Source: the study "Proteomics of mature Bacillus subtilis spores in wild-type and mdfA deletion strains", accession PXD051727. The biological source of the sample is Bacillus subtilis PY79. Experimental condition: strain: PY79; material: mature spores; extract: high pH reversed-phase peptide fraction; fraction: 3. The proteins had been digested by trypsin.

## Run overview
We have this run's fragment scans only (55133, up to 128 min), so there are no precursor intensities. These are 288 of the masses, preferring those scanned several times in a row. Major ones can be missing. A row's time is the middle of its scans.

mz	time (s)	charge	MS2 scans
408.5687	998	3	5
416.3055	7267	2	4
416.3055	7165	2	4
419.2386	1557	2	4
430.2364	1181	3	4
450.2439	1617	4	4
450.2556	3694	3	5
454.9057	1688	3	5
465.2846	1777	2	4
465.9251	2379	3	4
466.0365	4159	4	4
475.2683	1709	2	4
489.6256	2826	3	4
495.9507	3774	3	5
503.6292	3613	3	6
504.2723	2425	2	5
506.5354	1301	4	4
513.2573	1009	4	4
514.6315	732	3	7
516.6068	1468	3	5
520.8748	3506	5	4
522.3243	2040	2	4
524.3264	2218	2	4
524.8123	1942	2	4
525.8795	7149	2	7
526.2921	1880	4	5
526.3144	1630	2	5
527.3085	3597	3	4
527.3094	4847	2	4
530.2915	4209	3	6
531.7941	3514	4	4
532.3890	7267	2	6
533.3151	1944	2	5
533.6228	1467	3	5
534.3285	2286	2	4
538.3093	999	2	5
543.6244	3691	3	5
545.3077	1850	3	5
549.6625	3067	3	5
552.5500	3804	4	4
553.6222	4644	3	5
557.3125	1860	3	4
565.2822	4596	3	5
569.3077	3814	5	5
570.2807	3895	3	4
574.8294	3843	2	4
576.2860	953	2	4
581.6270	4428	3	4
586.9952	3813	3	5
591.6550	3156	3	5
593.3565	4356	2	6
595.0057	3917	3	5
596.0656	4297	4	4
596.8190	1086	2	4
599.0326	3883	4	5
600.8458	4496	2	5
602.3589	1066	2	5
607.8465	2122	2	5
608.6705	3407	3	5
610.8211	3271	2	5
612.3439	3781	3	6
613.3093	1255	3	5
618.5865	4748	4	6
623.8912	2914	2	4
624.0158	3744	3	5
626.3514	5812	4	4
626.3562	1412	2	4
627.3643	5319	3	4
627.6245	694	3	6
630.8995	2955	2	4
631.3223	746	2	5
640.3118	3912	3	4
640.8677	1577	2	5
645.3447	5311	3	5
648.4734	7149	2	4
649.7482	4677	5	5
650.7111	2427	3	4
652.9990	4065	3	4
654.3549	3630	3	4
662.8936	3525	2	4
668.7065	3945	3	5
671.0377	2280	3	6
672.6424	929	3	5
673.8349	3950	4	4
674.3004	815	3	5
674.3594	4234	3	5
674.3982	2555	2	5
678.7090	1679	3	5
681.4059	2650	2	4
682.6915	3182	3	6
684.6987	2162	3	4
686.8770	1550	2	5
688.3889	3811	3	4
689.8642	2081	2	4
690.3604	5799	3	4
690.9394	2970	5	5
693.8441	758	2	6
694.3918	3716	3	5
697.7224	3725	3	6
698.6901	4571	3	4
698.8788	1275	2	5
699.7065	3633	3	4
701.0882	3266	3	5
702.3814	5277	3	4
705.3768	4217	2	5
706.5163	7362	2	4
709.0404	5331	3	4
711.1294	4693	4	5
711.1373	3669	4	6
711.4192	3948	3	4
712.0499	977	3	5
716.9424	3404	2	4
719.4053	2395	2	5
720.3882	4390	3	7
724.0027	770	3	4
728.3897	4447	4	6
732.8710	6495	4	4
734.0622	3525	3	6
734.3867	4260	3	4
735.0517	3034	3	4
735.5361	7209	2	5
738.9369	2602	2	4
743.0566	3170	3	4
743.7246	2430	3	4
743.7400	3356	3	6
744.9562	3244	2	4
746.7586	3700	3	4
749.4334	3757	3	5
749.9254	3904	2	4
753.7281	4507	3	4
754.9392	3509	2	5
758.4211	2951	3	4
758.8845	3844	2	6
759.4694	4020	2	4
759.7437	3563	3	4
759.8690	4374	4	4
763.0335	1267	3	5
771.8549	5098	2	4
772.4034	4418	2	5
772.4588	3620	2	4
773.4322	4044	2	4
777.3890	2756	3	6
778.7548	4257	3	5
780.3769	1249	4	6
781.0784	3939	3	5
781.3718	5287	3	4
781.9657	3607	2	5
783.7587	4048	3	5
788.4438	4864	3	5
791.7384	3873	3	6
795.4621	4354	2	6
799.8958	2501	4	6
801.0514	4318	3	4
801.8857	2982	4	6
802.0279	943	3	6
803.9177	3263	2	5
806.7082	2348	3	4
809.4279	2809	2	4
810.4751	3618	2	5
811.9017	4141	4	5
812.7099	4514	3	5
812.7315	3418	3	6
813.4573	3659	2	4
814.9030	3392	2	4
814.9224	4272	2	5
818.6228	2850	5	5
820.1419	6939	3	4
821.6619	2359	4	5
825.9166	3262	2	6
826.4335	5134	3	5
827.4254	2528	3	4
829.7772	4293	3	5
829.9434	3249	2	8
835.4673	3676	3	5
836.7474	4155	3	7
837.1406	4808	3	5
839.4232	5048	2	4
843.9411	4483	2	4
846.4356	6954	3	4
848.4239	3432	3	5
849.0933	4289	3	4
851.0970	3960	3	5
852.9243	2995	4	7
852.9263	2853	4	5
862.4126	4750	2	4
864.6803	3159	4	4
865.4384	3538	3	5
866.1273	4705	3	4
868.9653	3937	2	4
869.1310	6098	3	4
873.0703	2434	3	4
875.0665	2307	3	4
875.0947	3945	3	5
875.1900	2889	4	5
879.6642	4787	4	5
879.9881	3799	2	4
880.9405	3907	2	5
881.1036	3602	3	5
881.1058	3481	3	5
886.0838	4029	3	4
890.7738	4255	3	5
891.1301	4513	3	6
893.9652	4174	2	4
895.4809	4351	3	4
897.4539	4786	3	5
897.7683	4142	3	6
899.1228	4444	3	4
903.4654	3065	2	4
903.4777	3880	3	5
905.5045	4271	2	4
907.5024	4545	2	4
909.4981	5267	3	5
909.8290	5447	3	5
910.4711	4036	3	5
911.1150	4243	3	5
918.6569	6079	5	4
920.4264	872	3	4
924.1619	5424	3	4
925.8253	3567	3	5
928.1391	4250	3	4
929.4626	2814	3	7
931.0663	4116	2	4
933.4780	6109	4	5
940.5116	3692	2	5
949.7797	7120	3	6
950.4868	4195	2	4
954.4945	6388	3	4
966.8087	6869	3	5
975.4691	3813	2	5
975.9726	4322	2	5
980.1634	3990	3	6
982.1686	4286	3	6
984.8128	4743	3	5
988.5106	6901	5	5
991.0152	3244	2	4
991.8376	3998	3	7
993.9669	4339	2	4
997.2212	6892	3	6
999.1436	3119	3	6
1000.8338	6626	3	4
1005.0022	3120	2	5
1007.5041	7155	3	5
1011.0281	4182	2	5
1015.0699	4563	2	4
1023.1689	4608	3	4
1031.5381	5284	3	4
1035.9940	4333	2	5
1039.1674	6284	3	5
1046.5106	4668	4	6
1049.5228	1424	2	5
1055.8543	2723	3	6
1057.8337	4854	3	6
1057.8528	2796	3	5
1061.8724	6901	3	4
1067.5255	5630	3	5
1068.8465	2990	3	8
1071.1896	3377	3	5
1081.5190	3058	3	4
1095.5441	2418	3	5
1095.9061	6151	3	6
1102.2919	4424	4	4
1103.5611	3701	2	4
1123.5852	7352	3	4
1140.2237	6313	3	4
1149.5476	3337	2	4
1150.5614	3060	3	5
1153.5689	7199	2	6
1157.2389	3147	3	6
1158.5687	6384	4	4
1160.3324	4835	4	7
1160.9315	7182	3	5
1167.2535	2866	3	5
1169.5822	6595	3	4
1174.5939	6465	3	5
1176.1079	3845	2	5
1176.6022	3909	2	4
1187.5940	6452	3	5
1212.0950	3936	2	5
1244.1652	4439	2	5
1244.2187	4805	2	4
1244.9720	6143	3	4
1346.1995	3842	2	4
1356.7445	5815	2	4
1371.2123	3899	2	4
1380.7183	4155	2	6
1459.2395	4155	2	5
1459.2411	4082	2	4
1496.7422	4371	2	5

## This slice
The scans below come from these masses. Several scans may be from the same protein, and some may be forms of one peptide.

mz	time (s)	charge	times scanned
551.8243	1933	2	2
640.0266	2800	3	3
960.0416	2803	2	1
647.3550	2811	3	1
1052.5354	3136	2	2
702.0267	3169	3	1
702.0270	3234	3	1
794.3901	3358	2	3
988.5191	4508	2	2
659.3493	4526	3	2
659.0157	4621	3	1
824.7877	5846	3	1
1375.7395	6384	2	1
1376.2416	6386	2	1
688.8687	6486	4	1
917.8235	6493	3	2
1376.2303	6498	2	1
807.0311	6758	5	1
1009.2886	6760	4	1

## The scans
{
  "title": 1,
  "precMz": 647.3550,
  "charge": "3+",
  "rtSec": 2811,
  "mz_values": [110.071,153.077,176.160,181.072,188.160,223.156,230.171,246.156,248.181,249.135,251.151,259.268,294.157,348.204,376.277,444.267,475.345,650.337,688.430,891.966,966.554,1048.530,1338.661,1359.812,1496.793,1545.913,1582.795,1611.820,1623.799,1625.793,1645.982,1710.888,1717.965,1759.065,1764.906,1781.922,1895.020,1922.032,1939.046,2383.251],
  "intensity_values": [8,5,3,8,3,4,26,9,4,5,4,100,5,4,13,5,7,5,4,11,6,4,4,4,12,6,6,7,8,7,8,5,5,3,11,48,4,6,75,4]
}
Marked peaks: none made
Assignment: no reliable match

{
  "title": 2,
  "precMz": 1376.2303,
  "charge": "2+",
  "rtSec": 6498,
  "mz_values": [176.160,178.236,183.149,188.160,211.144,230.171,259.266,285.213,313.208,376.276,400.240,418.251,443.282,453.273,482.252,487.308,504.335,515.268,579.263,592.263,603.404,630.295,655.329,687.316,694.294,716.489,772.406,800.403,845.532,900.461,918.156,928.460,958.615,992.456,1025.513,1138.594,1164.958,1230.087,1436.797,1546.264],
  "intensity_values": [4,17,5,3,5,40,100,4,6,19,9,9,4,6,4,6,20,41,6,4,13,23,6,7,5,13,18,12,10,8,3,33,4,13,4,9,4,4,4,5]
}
Marked peaks: y1 376.276; y2 504.335; y3 603.404; y4 716.489; y5 845.532; y6 958.615; y10 1436.797; b3 579.263; b4 694.294; b7 992.456; y2-NH3 487.308; b2-CH4SO 400.240; b3-CH4SO 515.268; b4-CH4SO 630.295; b5-CH4SO 687.316; b6-CH4SO 800.403; b7-CH4SO 928.460; b8-CH4SO 1025.513; b9-CH4SO 1138.594; int PLIE 453.273; int PLIESD 655.329; intact tag 230.171
Assignment: [+229.1629]-M[+15.9949]SN[+0.9840]DGLQPLIESDFIEIVQK[+229.1629]
Estimated confidence: near certain, 98%
Other contenders: n/a

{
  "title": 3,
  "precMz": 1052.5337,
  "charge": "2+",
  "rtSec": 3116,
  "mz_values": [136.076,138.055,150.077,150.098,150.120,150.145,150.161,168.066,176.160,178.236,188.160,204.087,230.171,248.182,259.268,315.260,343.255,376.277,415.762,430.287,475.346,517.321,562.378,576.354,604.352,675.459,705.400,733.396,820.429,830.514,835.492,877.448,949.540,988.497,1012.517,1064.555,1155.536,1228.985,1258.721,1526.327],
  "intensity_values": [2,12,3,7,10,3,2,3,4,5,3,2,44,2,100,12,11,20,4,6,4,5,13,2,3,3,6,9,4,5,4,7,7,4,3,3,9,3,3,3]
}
Marked peaks: y1 376.277; y2 475.346; y3 562.378; y4 675.459; y5 835.492; y6 949.540; y7 1064.555; b1 343.255; b2 430.287; b3 517.321; b4 604.352; b5 733.396; b6 820.429; b7 877.448; b9 1155.536; a1 315.260; a4 576.354; a5 705.400; imm. Y 136.076; intact tag 230.171
Assignment: [+229.1629]-ISSSESGYDNC[+57.0215]ISVK[+229.1629]
Estimated confidence: near certain, 99%
Other contenders: n/a

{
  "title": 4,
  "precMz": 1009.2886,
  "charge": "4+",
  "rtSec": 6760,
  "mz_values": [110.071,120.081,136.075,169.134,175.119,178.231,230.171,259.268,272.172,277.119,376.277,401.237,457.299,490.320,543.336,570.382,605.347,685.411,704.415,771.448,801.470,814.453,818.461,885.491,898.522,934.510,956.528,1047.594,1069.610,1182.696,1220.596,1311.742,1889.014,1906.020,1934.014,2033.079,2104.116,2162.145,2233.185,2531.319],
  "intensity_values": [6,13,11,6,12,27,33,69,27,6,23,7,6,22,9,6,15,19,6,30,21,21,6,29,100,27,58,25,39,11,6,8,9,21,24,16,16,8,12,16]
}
Marked peaks: y1 376.277; y2 490.320; y3 605.347; y4 704.415; y5 801.470; y5²⁺ 401.237; y6 898.522; b3 457.299; b4 570.382; b5 685.411; b6 814.453; b7 885.491; b8 956.528; b9 1069.610; b10 1182.696; b11 1311.742; b17 1934.014; b18 2033.079; b19 2104.116; b24 2531.319; a17 1906.020; int FE 277.119; imm. H 110.071; imm. F 120.081; intact tag 230.171
Assignment: [+229.1629]-GGIIDEAALLEALEN[+0.9840]GHVAGAALDVFEVEPPVDNK[+229.1629] at M+2
Estimated confidence: very likely, 90%
Other contenders: n/a

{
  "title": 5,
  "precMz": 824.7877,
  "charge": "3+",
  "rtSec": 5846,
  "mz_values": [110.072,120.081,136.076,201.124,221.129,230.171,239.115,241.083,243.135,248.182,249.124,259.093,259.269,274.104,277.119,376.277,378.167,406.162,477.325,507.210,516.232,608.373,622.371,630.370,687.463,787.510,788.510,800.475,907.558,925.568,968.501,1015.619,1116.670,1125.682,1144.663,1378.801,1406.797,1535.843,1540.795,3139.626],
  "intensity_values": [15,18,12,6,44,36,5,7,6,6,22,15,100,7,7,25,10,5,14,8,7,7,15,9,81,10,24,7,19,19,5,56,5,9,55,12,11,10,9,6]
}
Marked peaks: y1 376.277; y2 477.325; y4 687.463; y5 788.510; y6 925.568; y8 1125.682; b2 249.124; b3 378.167; b4 507.210; y6-H2O 907.558; a2 221.129; int TV 201.124; int HT 239.115; int EE-H2O 241.083; int LE 243.135; int EE 259.093; int SAD 274.104; int FE 277.119; int FEE 406.162; imm. H 110.072; imm. F 120.081; intact tag 230.171
Assignment: TFEEVLESADIITVHTPLTK[+229.1629]
Estimated confidence: very likely, 90%
Other contenders: n/a

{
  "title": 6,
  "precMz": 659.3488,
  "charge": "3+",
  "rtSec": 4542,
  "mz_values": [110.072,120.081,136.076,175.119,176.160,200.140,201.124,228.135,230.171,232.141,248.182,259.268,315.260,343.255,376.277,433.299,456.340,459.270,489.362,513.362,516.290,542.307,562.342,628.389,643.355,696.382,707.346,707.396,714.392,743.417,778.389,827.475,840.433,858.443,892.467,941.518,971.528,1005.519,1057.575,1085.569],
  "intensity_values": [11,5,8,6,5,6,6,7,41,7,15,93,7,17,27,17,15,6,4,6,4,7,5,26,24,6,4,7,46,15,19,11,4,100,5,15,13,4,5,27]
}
Marked peaks: y1 175.119; y2 232.141; y4 459.270; y6 707.346; y7 778.389; y9 1005.519; b1 343.255; b2 456.340; b3 513.362; b4 628.389; b5 743.417; b6 858.443; b7 971.528; b8 1085.569; y5-CH4SO 542.307; y6-CH4SO 643.355; y7-CH4SO 714.392; y8-CH4SO 827.475; y9-CH4SO 941.518; b6-H2O 840.433; a1 315.260; a8 1057.575; int IN-CO 200.140; int IN 228.135; intact tag 230.171
Assignment: [+229.1629]-ILGDN[+0.9840]DINIATM[+15.9949]QVGR
Estimated confidence: near certain, 99%
Other contenders: n/a

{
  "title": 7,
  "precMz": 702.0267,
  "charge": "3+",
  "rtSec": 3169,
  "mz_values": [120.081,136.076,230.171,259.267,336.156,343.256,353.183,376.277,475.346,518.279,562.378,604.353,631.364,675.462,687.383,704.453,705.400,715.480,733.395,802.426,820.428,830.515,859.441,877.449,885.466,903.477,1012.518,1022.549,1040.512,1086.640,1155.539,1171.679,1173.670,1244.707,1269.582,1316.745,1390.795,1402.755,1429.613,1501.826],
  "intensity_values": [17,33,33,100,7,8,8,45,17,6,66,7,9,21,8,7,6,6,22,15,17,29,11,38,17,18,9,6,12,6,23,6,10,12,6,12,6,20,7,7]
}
Same neutral mass as scan 3, at another charge. The peaks in common include scan 3's b5, b6, b7, b9, y1, y2, y3 and y4.
Marked peaks: y1 376.277; y2 475.346; y3 562.378; y4 675.462; b1 343.256; b4 604.353; b5 733.395; b6 820.428; b7 877.449; b8 1040.512; b9 1155.539; b10 1269.582; b11 1429.613; b7-H2O 859.441; a5 705.400; a8 1012.518; imm. Y 136.076; intact tag 230.171
Assignment: [+229.1629]-ISSSESGYDNC[+57.0215]ISVK[+229.1629]
Estimated confidence: near certain, 99%
Other contenders: n/a

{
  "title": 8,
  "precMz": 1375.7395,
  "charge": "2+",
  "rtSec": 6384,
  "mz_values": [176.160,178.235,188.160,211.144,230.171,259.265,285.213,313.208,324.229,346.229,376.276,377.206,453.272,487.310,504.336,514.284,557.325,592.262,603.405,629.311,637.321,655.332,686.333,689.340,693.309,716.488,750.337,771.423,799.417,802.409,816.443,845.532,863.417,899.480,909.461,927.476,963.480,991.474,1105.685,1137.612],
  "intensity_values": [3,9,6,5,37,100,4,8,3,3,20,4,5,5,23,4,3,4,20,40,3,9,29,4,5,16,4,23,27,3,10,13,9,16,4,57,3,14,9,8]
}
Against scan 2, the neutral mass is about 0.98 Da lighter. Recurring here: that scan's y1, y2, y3, y4 and y5. Shifted by that mass: that scan's b4 to 693.309, b7 to 991.474.
Marked peaks: y1 376.276; y2 504.336; y3 603.405; y4 716.488; y5 845.532; y7 1105.685; b1 377.206; b4 693.309; b5 750.337; b6 863.417; b7 991.474; y2-NH3 487.310; b3-CH4SO 514.284; b4-CH4SO 629.311; b5-CH4SO 686.333; b6-CH4SO 799.417; b7-CH4SO 927.476; b9-CH4SO 1137.612; a7 963.480; int PLI 324.229; int PLIE 453.272; int PLIESD 655.332; intact tag 230.171
Assignment: [+229.1629]-M[+15.9949]SNDGLQPLIESDFIEIVQK[+229.1629]
Estimated confidence: near certain, 99%
Other contenders: n/a

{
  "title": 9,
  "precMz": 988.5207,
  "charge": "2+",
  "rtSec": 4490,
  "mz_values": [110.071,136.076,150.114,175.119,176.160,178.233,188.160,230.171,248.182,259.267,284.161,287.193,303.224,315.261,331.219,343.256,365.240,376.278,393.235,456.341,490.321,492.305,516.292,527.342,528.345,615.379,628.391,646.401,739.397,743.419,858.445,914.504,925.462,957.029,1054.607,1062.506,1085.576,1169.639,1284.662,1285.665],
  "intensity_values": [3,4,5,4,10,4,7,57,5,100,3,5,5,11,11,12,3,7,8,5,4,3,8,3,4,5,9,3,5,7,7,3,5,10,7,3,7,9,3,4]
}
Same neutral mass as scan 6, at another charge. Shared peaks include scan 6's b1, b2, b4, b5, b6, b8 and y1.
Marked peaks: y1 175.119; b1 343.256; b2 456.341; b4 628.391; b5 743.419; b6 858.445; b8 1085.576; y10-CH4SO 1054.607; y11-CH4SO 1169.639; y12-CH4SO 1284.662; a1 315.261; intact tag 230.171; y12-CH4SO M+1 1285.665
Assignment: [+229.1629]-ILGDN[+0.9840]DINIATM[+15.9949]QVGR
Estimated confidence: very likely, 90%
Other contenders: n/a

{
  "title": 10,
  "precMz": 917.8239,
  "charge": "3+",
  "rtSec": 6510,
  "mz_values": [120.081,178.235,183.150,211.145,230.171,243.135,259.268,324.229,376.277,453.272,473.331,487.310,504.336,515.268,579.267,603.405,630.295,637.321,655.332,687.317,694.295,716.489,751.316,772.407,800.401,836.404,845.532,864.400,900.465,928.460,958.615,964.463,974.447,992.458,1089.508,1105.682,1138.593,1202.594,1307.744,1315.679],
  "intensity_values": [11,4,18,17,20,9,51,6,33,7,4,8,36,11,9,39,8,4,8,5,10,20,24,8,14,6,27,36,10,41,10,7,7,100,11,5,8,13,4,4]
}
The same neutral mass as scan 2, at another charge and at about the same time. The peaks in common include that scan's b4, b7, y1, y2, y3, y4, y5 and y6.
Marked peaks: y1 376.277; y2 504.336; y3 603.405; y4 716.489; y5 845.532; y6 958.615; y7 1105.682; y9 1307.744; b3 579.267; b4 694.295; b5 751.316; b6 864.400; b7 992.458; b8 1089.508; b9 1202.594; b10 1315.679; y2-NH3 487.310; b3-CH4SO 515.268; b4-CH4SO 630.295; b5-CH4SO 687.317; b6-CH4SO 800.401; b7-CH4SO 928.460; b7-H2O 974.447; b9-CH4SO 1138.593; a6 836.404; a7 964.463; int PL-CO 183.150; int PL 211.145; int IE 243.135; int PLI 324.229; int PLIE 453.272; int PLIESD 655.332; imm. F 120.081; intact tag 230.171
Assignment: [+229.1629]-M[+15.9949]SN[+0.9840]DGLQPLIESDFIEIVQK[+229.1629]
Estimated confidence: near certain, 98%
Other contenders: n/a

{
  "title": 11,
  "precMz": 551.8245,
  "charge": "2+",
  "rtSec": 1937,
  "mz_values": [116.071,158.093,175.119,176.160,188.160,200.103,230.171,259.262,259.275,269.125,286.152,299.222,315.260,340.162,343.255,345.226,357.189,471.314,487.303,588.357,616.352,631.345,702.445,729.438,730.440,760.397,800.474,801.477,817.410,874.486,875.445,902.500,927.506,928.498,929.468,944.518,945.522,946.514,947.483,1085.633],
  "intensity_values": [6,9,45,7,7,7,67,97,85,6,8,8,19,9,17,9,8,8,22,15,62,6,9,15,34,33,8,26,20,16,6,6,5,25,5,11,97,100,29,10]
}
Marked peaks: y1 175.119; y7 760.397; b1 343.255; b4 616.352; b5 729.438; b6 800.474; y1-NH3 158.093; y2-NH3 286.152; y3-NH3 357.189; a1 315.260; a4 588.357; intact tag 230.171
Assignment: [+229.1629]-IGSEIAQR
Estimated confidence: near certain, 99%
Other contenders: n/a

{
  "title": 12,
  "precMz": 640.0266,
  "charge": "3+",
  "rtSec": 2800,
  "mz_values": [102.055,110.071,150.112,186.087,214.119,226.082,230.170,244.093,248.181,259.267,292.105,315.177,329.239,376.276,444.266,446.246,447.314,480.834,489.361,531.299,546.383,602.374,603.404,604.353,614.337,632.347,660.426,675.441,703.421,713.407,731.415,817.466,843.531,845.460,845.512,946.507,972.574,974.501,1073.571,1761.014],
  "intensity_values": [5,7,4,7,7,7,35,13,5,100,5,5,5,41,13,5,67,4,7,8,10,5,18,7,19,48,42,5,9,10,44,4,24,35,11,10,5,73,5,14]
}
Marked peaks: y1 376.276; y2 447.314; y3 546.383; y4 603.404; y5 660.426; y7 845.512; b1 329.239; b2 444.266; b3 531.299; b4 632.347; b5 731.415; b6 845.460; b7 974.501; b8 1073.571; b4-H2O 614.337; b5-H2O 713.407; a4 604.353; a5 703.421; a6 817.466; a7 946.507; int NA 186.087; int VN 214.119; int NE-H2O 226.082; int NE 244.093; imm. E 102.055; intact tag 230.170
Assignment: [+229.1629]-VDSTVNEVNAGGVAK[+229.1629]
Estimated confidence: near certain, 99%
Other contenders: n/a

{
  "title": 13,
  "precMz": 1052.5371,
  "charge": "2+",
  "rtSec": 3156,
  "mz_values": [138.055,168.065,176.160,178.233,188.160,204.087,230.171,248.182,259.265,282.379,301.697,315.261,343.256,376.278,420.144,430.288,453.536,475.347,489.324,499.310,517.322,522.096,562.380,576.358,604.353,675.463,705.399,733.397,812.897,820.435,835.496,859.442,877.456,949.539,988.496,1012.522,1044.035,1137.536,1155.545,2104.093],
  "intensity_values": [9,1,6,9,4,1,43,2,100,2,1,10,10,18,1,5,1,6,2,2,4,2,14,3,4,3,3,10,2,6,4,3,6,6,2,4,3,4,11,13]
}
The same neutral mass as scan 7, in a different charge state and at about the same time. Shared peaks include scan 7's b5, b6, b7, b9, y1, y2, y3 and y4.
Marked peaks: y1 376.278; y2 475.347; y3 562.380; y4 675.463; y5 835.496; y6 949.539; b1 343.256; b2 430.288; b3 517.322; b4 604.353; b5 733.397; b6 820.435; b7 877.456; b9 1155.545; b3-H2O 499.310; b7-H2O 859.442; b9-H2O 1137.536; a1 315.261; a3 489.324; a4 576.358; a5 705.399; parent-NH3²⁺ 1044.035; intact tag 230.171
Assignment: [+229.1629]-ISSSESGYDNC[+57.0215]ISVK[+229.1629]
Estimated confidence: near certain, 99%
Other contenders: n/a

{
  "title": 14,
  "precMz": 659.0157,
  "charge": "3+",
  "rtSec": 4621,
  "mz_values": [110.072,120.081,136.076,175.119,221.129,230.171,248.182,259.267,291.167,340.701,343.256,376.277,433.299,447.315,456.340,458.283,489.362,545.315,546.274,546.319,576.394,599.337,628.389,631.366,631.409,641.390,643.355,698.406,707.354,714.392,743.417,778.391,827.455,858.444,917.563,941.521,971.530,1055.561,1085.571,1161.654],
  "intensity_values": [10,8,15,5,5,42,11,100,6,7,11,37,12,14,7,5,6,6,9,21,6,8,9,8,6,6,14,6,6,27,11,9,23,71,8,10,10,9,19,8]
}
Compared with scan 6, this peptide measures about 1.00 Da lighter. Recurring here: that scan's b1, b2, b4, y1, y6 and y7.
Marked peaks: y1 175.119; y6 707.354; y7 778.391; b1 343.256; b2 456.340; b4 628.389; y6-CH4SO 643.355; y7-CH4SO 714.392; y9-CH4SO 941.521; intact tag 230.171
Assignment: [+229.1629]-ILGDNDINIATM[+15.9949]QVGR
Estimated confidence: very likely, 90%
Other contenders: n/a

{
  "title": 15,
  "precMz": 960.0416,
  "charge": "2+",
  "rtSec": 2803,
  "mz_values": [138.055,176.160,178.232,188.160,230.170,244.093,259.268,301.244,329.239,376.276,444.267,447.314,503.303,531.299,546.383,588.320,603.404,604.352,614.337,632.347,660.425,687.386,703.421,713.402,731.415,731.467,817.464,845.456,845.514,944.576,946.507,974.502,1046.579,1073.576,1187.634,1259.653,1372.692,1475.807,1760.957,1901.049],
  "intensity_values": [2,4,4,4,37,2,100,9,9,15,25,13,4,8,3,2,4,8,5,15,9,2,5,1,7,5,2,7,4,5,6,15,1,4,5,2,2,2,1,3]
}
Marked peaks: y1 376.276; y2 447.314; y3 546.383; y4 603.404; y5 660.425; y6 731.467; y7 845.514; y8 944.576; b1 329.239; b2 444.267; b3 531.299; b4 632.347; b5 731.415; b6 845.456; b7 974.502; b8 1073.576; b12 1372.692; b4-H2O 614.337; b5-H2O 713.402; a1 301.244; a3 503.303; a4 604.352; a5 703.421; a6 817.464; a7 946.507; int NE 244.093; intact tag 230.170
Assignment: [+229.1629]-VDSTVNEVNAGGVAK[+229.1629] at M+1
Estimated confidence: near certain, 99%
Other contenders: n/a

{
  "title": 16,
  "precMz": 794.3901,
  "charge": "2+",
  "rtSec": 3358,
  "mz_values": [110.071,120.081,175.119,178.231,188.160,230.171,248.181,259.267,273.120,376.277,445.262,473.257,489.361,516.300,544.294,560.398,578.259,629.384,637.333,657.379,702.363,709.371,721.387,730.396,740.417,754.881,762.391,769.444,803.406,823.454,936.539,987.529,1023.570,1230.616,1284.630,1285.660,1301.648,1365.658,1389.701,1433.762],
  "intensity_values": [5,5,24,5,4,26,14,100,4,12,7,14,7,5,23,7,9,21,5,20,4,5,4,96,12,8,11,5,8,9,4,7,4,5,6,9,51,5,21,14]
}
Marked peaks: y1 175.119; y5 637.333; b3 473.257; b4 544.294; b5 657.379; y2-NH3 273.120; b6-CH4SO 740.417; a3 445.262; a4 516.300; a5 629.384; parent-CH4SO²⁺ 762.391; imm. F 120.081; intact tag 230.171
Assignment: [+229.1629]-GGEAIM[+15.9949]M[+15.9949]LSFDR
Estimated confidence: very likely, 90%
Other contenders: n/a

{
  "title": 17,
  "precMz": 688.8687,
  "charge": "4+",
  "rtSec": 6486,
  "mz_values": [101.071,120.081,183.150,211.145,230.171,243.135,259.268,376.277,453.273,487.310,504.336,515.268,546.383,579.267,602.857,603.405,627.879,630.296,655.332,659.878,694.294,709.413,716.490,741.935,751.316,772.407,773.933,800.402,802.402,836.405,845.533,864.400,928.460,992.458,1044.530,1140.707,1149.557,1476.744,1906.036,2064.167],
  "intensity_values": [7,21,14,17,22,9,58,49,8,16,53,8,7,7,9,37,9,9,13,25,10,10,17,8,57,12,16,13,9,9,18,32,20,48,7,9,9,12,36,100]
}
Marked peaks: y1 376.277; y2 504.336; y3 603.405; y4 716.490; y5 845.533; b3 579.267; b4 694.294; b5 751.316; b6 864.400; b7 992.458; y2-NH3 487.310; b3-CH4SO 515.268; b4-CH4SO 630.296; b6-CH4SO 800.402; b7-CH4SO 928.460; a6 836.405; int PL-CO 183.150; int PL 211.145; int IE 243.135; int PLIE 453.273; int PLIESD 655.332; imm. Q 101.071; imm. F 120.081; intact tag 230.171
Assignment: [+229.1629]-M[+15.9949]SN[+0.9840]DGLQPLIESDFIEIVQK[+229.1629] at M+1
Estimated confidence: very likely, 90%
Other contenders: n/a

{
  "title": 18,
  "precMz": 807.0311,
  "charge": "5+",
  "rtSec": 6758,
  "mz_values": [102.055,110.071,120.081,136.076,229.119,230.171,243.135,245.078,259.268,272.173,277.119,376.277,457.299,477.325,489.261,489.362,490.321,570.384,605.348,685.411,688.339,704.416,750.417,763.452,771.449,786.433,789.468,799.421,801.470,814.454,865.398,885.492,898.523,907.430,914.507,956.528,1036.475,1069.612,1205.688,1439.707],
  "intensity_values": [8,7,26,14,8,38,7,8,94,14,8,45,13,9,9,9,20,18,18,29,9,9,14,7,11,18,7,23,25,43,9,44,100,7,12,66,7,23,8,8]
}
Marked peaks: y1 376.277; y2 490.321; y3 605.348; y4 704.416; y5 801.470; y6 898.523; b3 457.299; b4 570.384; b5 685.411; b6 814.454; b7 885.492; b8 956.528; b9 1069.612; int ID 229.119; int LE 243.135; int DE 245.078; int FE 277.119; imm. E 102.055; imm. H 110.071; imm. F 120.081; intact tag 230.171
Assignment: [+229.1629]-GGIIDEAALLEALENGHVAGAALDVFEVEPPVDNK[+229.1629]
Estimated confidence: very likely, 90%
Other contenders: n/a

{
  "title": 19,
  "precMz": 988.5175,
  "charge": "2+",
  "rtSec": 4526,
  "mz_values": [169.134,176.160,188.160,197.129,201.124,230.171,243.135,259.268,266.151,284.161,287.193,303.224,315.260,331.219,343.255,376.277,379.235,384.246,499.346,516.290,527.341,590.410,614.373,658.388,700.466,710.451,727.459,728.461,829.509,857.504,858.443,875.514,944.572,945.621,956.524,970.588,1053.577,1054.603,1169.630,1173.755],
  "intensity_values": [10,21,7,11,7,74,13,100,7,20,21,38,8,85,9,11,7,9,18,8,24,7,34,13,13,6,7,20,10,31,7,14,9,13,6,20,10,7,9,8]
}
Marked peaks: b1 343.255; b6 858.443; y10-CH4SO 1054.603; y11-CH4SO 1169.630; a1 315.260; parent-CH4SO²⁺ 956.524; intact tag 230.171
Assignment: [+229.1629]-ILGDN[+0.9840]DINIATM[+15.9949]QVGR
Estimated confidence: long shot, 30%
Other contenders: n/a

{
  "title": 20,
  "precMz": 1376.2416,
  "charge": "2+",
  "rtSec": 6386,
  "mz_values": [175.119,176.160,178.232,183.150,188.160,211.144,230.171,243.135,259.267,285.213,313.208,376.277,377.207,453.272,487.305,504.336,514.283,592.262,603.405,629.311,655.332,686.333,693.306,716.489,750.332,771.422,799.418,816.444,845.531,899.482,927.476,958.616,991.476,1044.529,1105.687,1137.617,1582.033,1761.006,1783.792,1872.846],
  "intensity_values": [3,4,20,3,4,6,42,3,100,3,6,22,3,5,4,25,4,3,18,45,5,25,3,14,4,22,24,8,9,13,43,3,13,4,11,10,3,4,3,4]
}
Marked peaks: y1 376.277; y2 504.336; y3 603.405; y4 716.489; y5 845.531; y6 958.616; y7 1105.687; b1 377.207; b4 693.306; b5 750.332; b7 991.476; y2-NH3 487.305; b3-CH4SO 514.283; b4-CH4SO 629.311; b5-CH4SO 686.333; b6-CH4SO 799.418; b7-CH4SO 927.476; b9-CH4SO 1137.617; int PLIE 453.272; int PLIESD 655.332; intact tag 230.171
Assignment: [+229.1629]-M[+15.9949]SNDGLQPLIESDFIEIVQK[+229.1629] at M+1
Estimated confidence: near certain, 99%
Other contenders: n/a

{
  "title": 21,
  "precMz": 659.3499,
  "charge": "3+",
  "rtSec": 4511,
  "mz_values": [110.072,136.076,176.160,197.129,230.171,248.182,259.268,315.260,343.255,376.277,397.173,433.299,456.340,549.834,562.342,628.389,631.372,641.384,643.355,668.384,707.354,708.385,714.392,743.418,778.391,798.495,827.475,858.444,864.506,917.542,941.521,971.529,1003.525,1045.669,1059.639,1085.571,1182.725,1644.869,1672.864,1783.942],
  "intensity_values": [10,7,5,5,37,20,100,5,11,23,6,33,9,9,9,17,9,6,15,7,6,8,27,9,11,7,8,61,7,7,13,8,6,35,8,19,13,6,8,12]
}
Same neutral mass as scan 9, at another charge and at about the same time. Recurring here: scan 9's b1, b2, b4, b5, b6 and b8.
Marked peaks: y6 707.354; y7 778.391; b1 343.255; b2 456.340; b4 628.389; b5 743.418; b6 858.444; b7 971.529; b8 1085.571; y6-CH4SO 643.355; y7-CH4SO 714.392; y8-CH4SO 827.475; y9-CH4SO 941.521; a1 315.260; intact tag 230.171
Assignment: [+229.1629]-ILGDN[+0.9840]DINIATM[+15.9949]QVGR
Estimated confidence: near certain, 99%
Other contenders: n/a

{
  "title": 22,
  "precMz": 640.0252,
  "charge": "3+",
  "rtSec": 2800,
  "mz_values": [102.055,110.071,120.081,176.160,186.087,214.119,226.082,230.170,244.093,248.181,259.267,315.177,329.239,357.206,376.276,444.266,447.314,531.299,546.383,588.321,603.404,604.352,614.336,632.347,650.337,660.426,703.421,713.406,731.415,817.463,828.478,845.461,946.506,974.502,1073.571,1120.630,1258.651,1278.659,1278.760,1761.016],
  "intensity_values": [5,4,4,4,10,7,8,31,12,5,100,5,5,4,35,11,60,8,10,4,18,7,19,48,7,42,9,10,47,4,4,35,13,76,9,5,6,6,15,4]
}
Same precursor as scan 12 and at about the same time. Recurring here: that scan's b6, b7, b8, y1, y2, y3, y4 and y5.
Marked peaks: y1 376.276; y2 447.314; y3 546.383; y4 603.404; y5 660.426; b1 329.239; b2 444.266; b3 531.299; b4 632.347; b5 731.415; b6 845.461; b7 974.502; b8 1073.571; b10 1258.651; y7-NH3 828.478; b4-H2O 614.336; b5-H2O 713.406; a4 604.352; a5 703.421; a6 817.463; a7 946.506; int NA 186.087; int VN 214.119; int NE-H2O 226.082; int NE 244.093; imm. E 102.055; intact tag 230.170
Assignment: [+229.1629]-VDSTVNEVNAGGVAK[+229.1629]
Estimated confidence: near certain, 99%
Other contenders: n/a

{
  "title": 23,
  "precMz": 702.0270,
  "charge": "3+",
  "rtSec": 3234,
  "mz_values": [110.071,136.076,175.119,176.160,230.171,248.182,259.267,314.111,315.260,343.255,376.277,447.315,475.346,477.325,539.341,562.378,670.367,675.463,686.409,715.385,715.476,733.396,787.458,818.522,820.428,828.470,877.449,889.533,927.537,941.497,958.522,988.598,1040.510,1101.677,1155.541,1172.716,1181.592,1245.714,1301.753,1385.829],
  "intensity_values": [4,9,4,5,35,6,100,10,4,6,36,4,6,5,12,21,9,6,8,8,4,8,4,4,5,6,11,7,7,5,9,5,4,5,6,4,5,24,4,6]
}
Same neutral mass as scan 13, in a different charge state. Shared peaks include scan 13's b5, b6, b7, b9, y1, y2, y3 and y4.
Marked peaks: y1 376.277; y2 475.346; y3 562.378; y4 675.463; b1 343.255; b5 733.396; b6 820.428; b7 877.449; b8 1040.510; b9 1155.541; b5-H2O 715.385; a1 315.260; imm. Y 136.076; intact tag 230.171
Assignment: [+229.1629]-ISSSESGYDNC[+57.0215]ISVK[+229.1629]
Estimated confidence: near certain, 99%
Other contenders: n/a

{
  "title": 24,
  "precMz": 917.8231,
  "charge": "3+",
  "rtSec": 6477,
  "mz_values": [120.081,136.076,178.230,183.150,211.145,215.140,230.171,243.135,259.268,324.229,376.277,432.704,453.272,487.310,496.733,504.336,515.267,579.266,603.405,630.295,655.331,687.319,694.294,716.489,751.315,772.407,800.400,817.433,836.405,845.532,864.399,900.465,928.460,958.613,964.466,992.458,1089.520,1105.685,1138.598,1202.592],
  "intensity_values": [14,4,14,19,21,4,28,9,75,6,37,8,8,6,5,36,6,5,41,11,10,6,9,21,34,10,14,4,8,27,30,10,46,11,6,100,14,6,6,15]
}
Same neutral mass as scan 2, in a different charge state and at about the same time. Shared peaks include scan 2's b4, b7, y1, y2, y3, y4, y5 and y6.
Marked peaks: y1 376.277; y2 504.336; y3 603.405; y4 716.489; y5 845.532; y6 958.613; y7 1105.685; b3 579.266; b4 694.294; b5 751.315; b6 864.399; b7 992.458; b8 1089.520; b9 1202.592; y2-NH3 487.310; b3-CH4SO 515.267; b4-CH4SO 630.295; b5-CH4SO 687.319; b6-CH4SO 800.400; b7-CH4SO 928.460; b9-CH4SO 1138.598; a6 836.405; a7 964.466; int PL-CO 183.150; int PL 211.145; int IE-CO 215.140; int IE 243.135; int PLI 324.229; int PLIE 453.272; int PLIESD 655.331; imm. F 120.081; intact tag 230.171
Assignment: [+229.1629]-M[+15.9949]SN[+0.9840]DGLQPLIESDFIEIVQK[+229.1629]
Estimated confidence: near certain, 98%
Other contenders: n/a

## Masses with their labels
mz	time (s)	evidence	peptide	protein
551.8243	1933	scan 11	[+229.1629]-IGSEIAQR	serA
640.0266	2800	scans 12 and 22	[+229.1629]-VDSTVNEVNAGGVAK[+229.1629]	serA
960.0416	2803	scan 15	[+229.1629]-VDSTVNEVNAGGVAK[+229.1629] at M+1	serA
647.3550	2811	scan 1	unknown	-
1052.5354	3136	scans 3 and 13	[+229.1629]-ISSSESGYDNC[+57.0215]ISVK[+229.1629]	serA
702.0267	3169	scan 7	[+229.1629]-ISSSESGYDNC[+57.0215]ISVK[+229.1629]	serA
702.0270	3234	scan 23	[+229.1629]-ISSSESGYDNC[+57.0215]ISVK[+229.1629]	serA
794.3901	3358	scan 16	[+229.1629]-GGEAIM[+15.9949]M[+15.9949]LSFDR	serA
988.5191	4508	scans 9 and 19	[+229.1629]-ILGDN[+0.9840]DINIATM[+15.9949]QVGR	serA
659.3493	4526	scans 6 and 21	[+229.1629]-ILGDN[+0.9840]DINIATM[+15.9949]QVGR	serA
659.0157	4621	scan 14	[+229.1629]-ILGDNDINIATM[+15.9949]QVGR	serA
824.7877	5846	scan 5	TFEEVLESADIITVHTPLTK[+229.1629]	serA
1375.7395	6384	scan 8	[+229.1629]-M[+15.9949]SNDGLQPLIESDFIEIVQK[+229.1629]	serA
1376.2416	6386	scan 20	[+229.1629]-M[+15.9949]SNDGLQPLIESDFIEIVQK[+229.1629] at M+1	serA
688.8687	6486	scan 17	[+229.1629]-M[+15.9949]SN[+0.9840]DGLQPLIESDFIEIVQK[+229.1629] at M+1	serA
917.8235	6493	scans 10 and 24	[+229.1629]-M[+15.9949]SN[+0.9840]DGLQPLIESDFIEIVQK[+229.1629]	serA
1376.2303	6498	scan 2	[+229.1629]-M[+15.9949]SN[+0.9840]DGLQPLIESDFIEIVQK[+229.1629]	serA
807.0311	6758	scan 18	[+229.1629]-GGIIDEAALLEALENGHVAGAALDVFEVEPPVDNK[+229.1629]	serA
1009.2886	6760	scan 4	[+229.1629]-GGIIDEAALLEALEN[+0.9840]GHVAGAALDVFEVEPPVDNK[+229.1629] at M+2	serA

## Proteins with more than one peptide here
- Scans 2, 3, 4, 5, 6, 7, 8, 9, 10, 11, 12, 13, 14, 15, 16, 17, 18, 20, 21, 22, 23 and 24: 8 peptides of D-3-phosphoglycerate dehydrogenase (serA, P35136). These scans cover residues 10-29, 149-156, 185-204, 230-264, 376-390, 400-414, 470-485 and 489-500 of its 525 residues. Scan 19 may belong here too.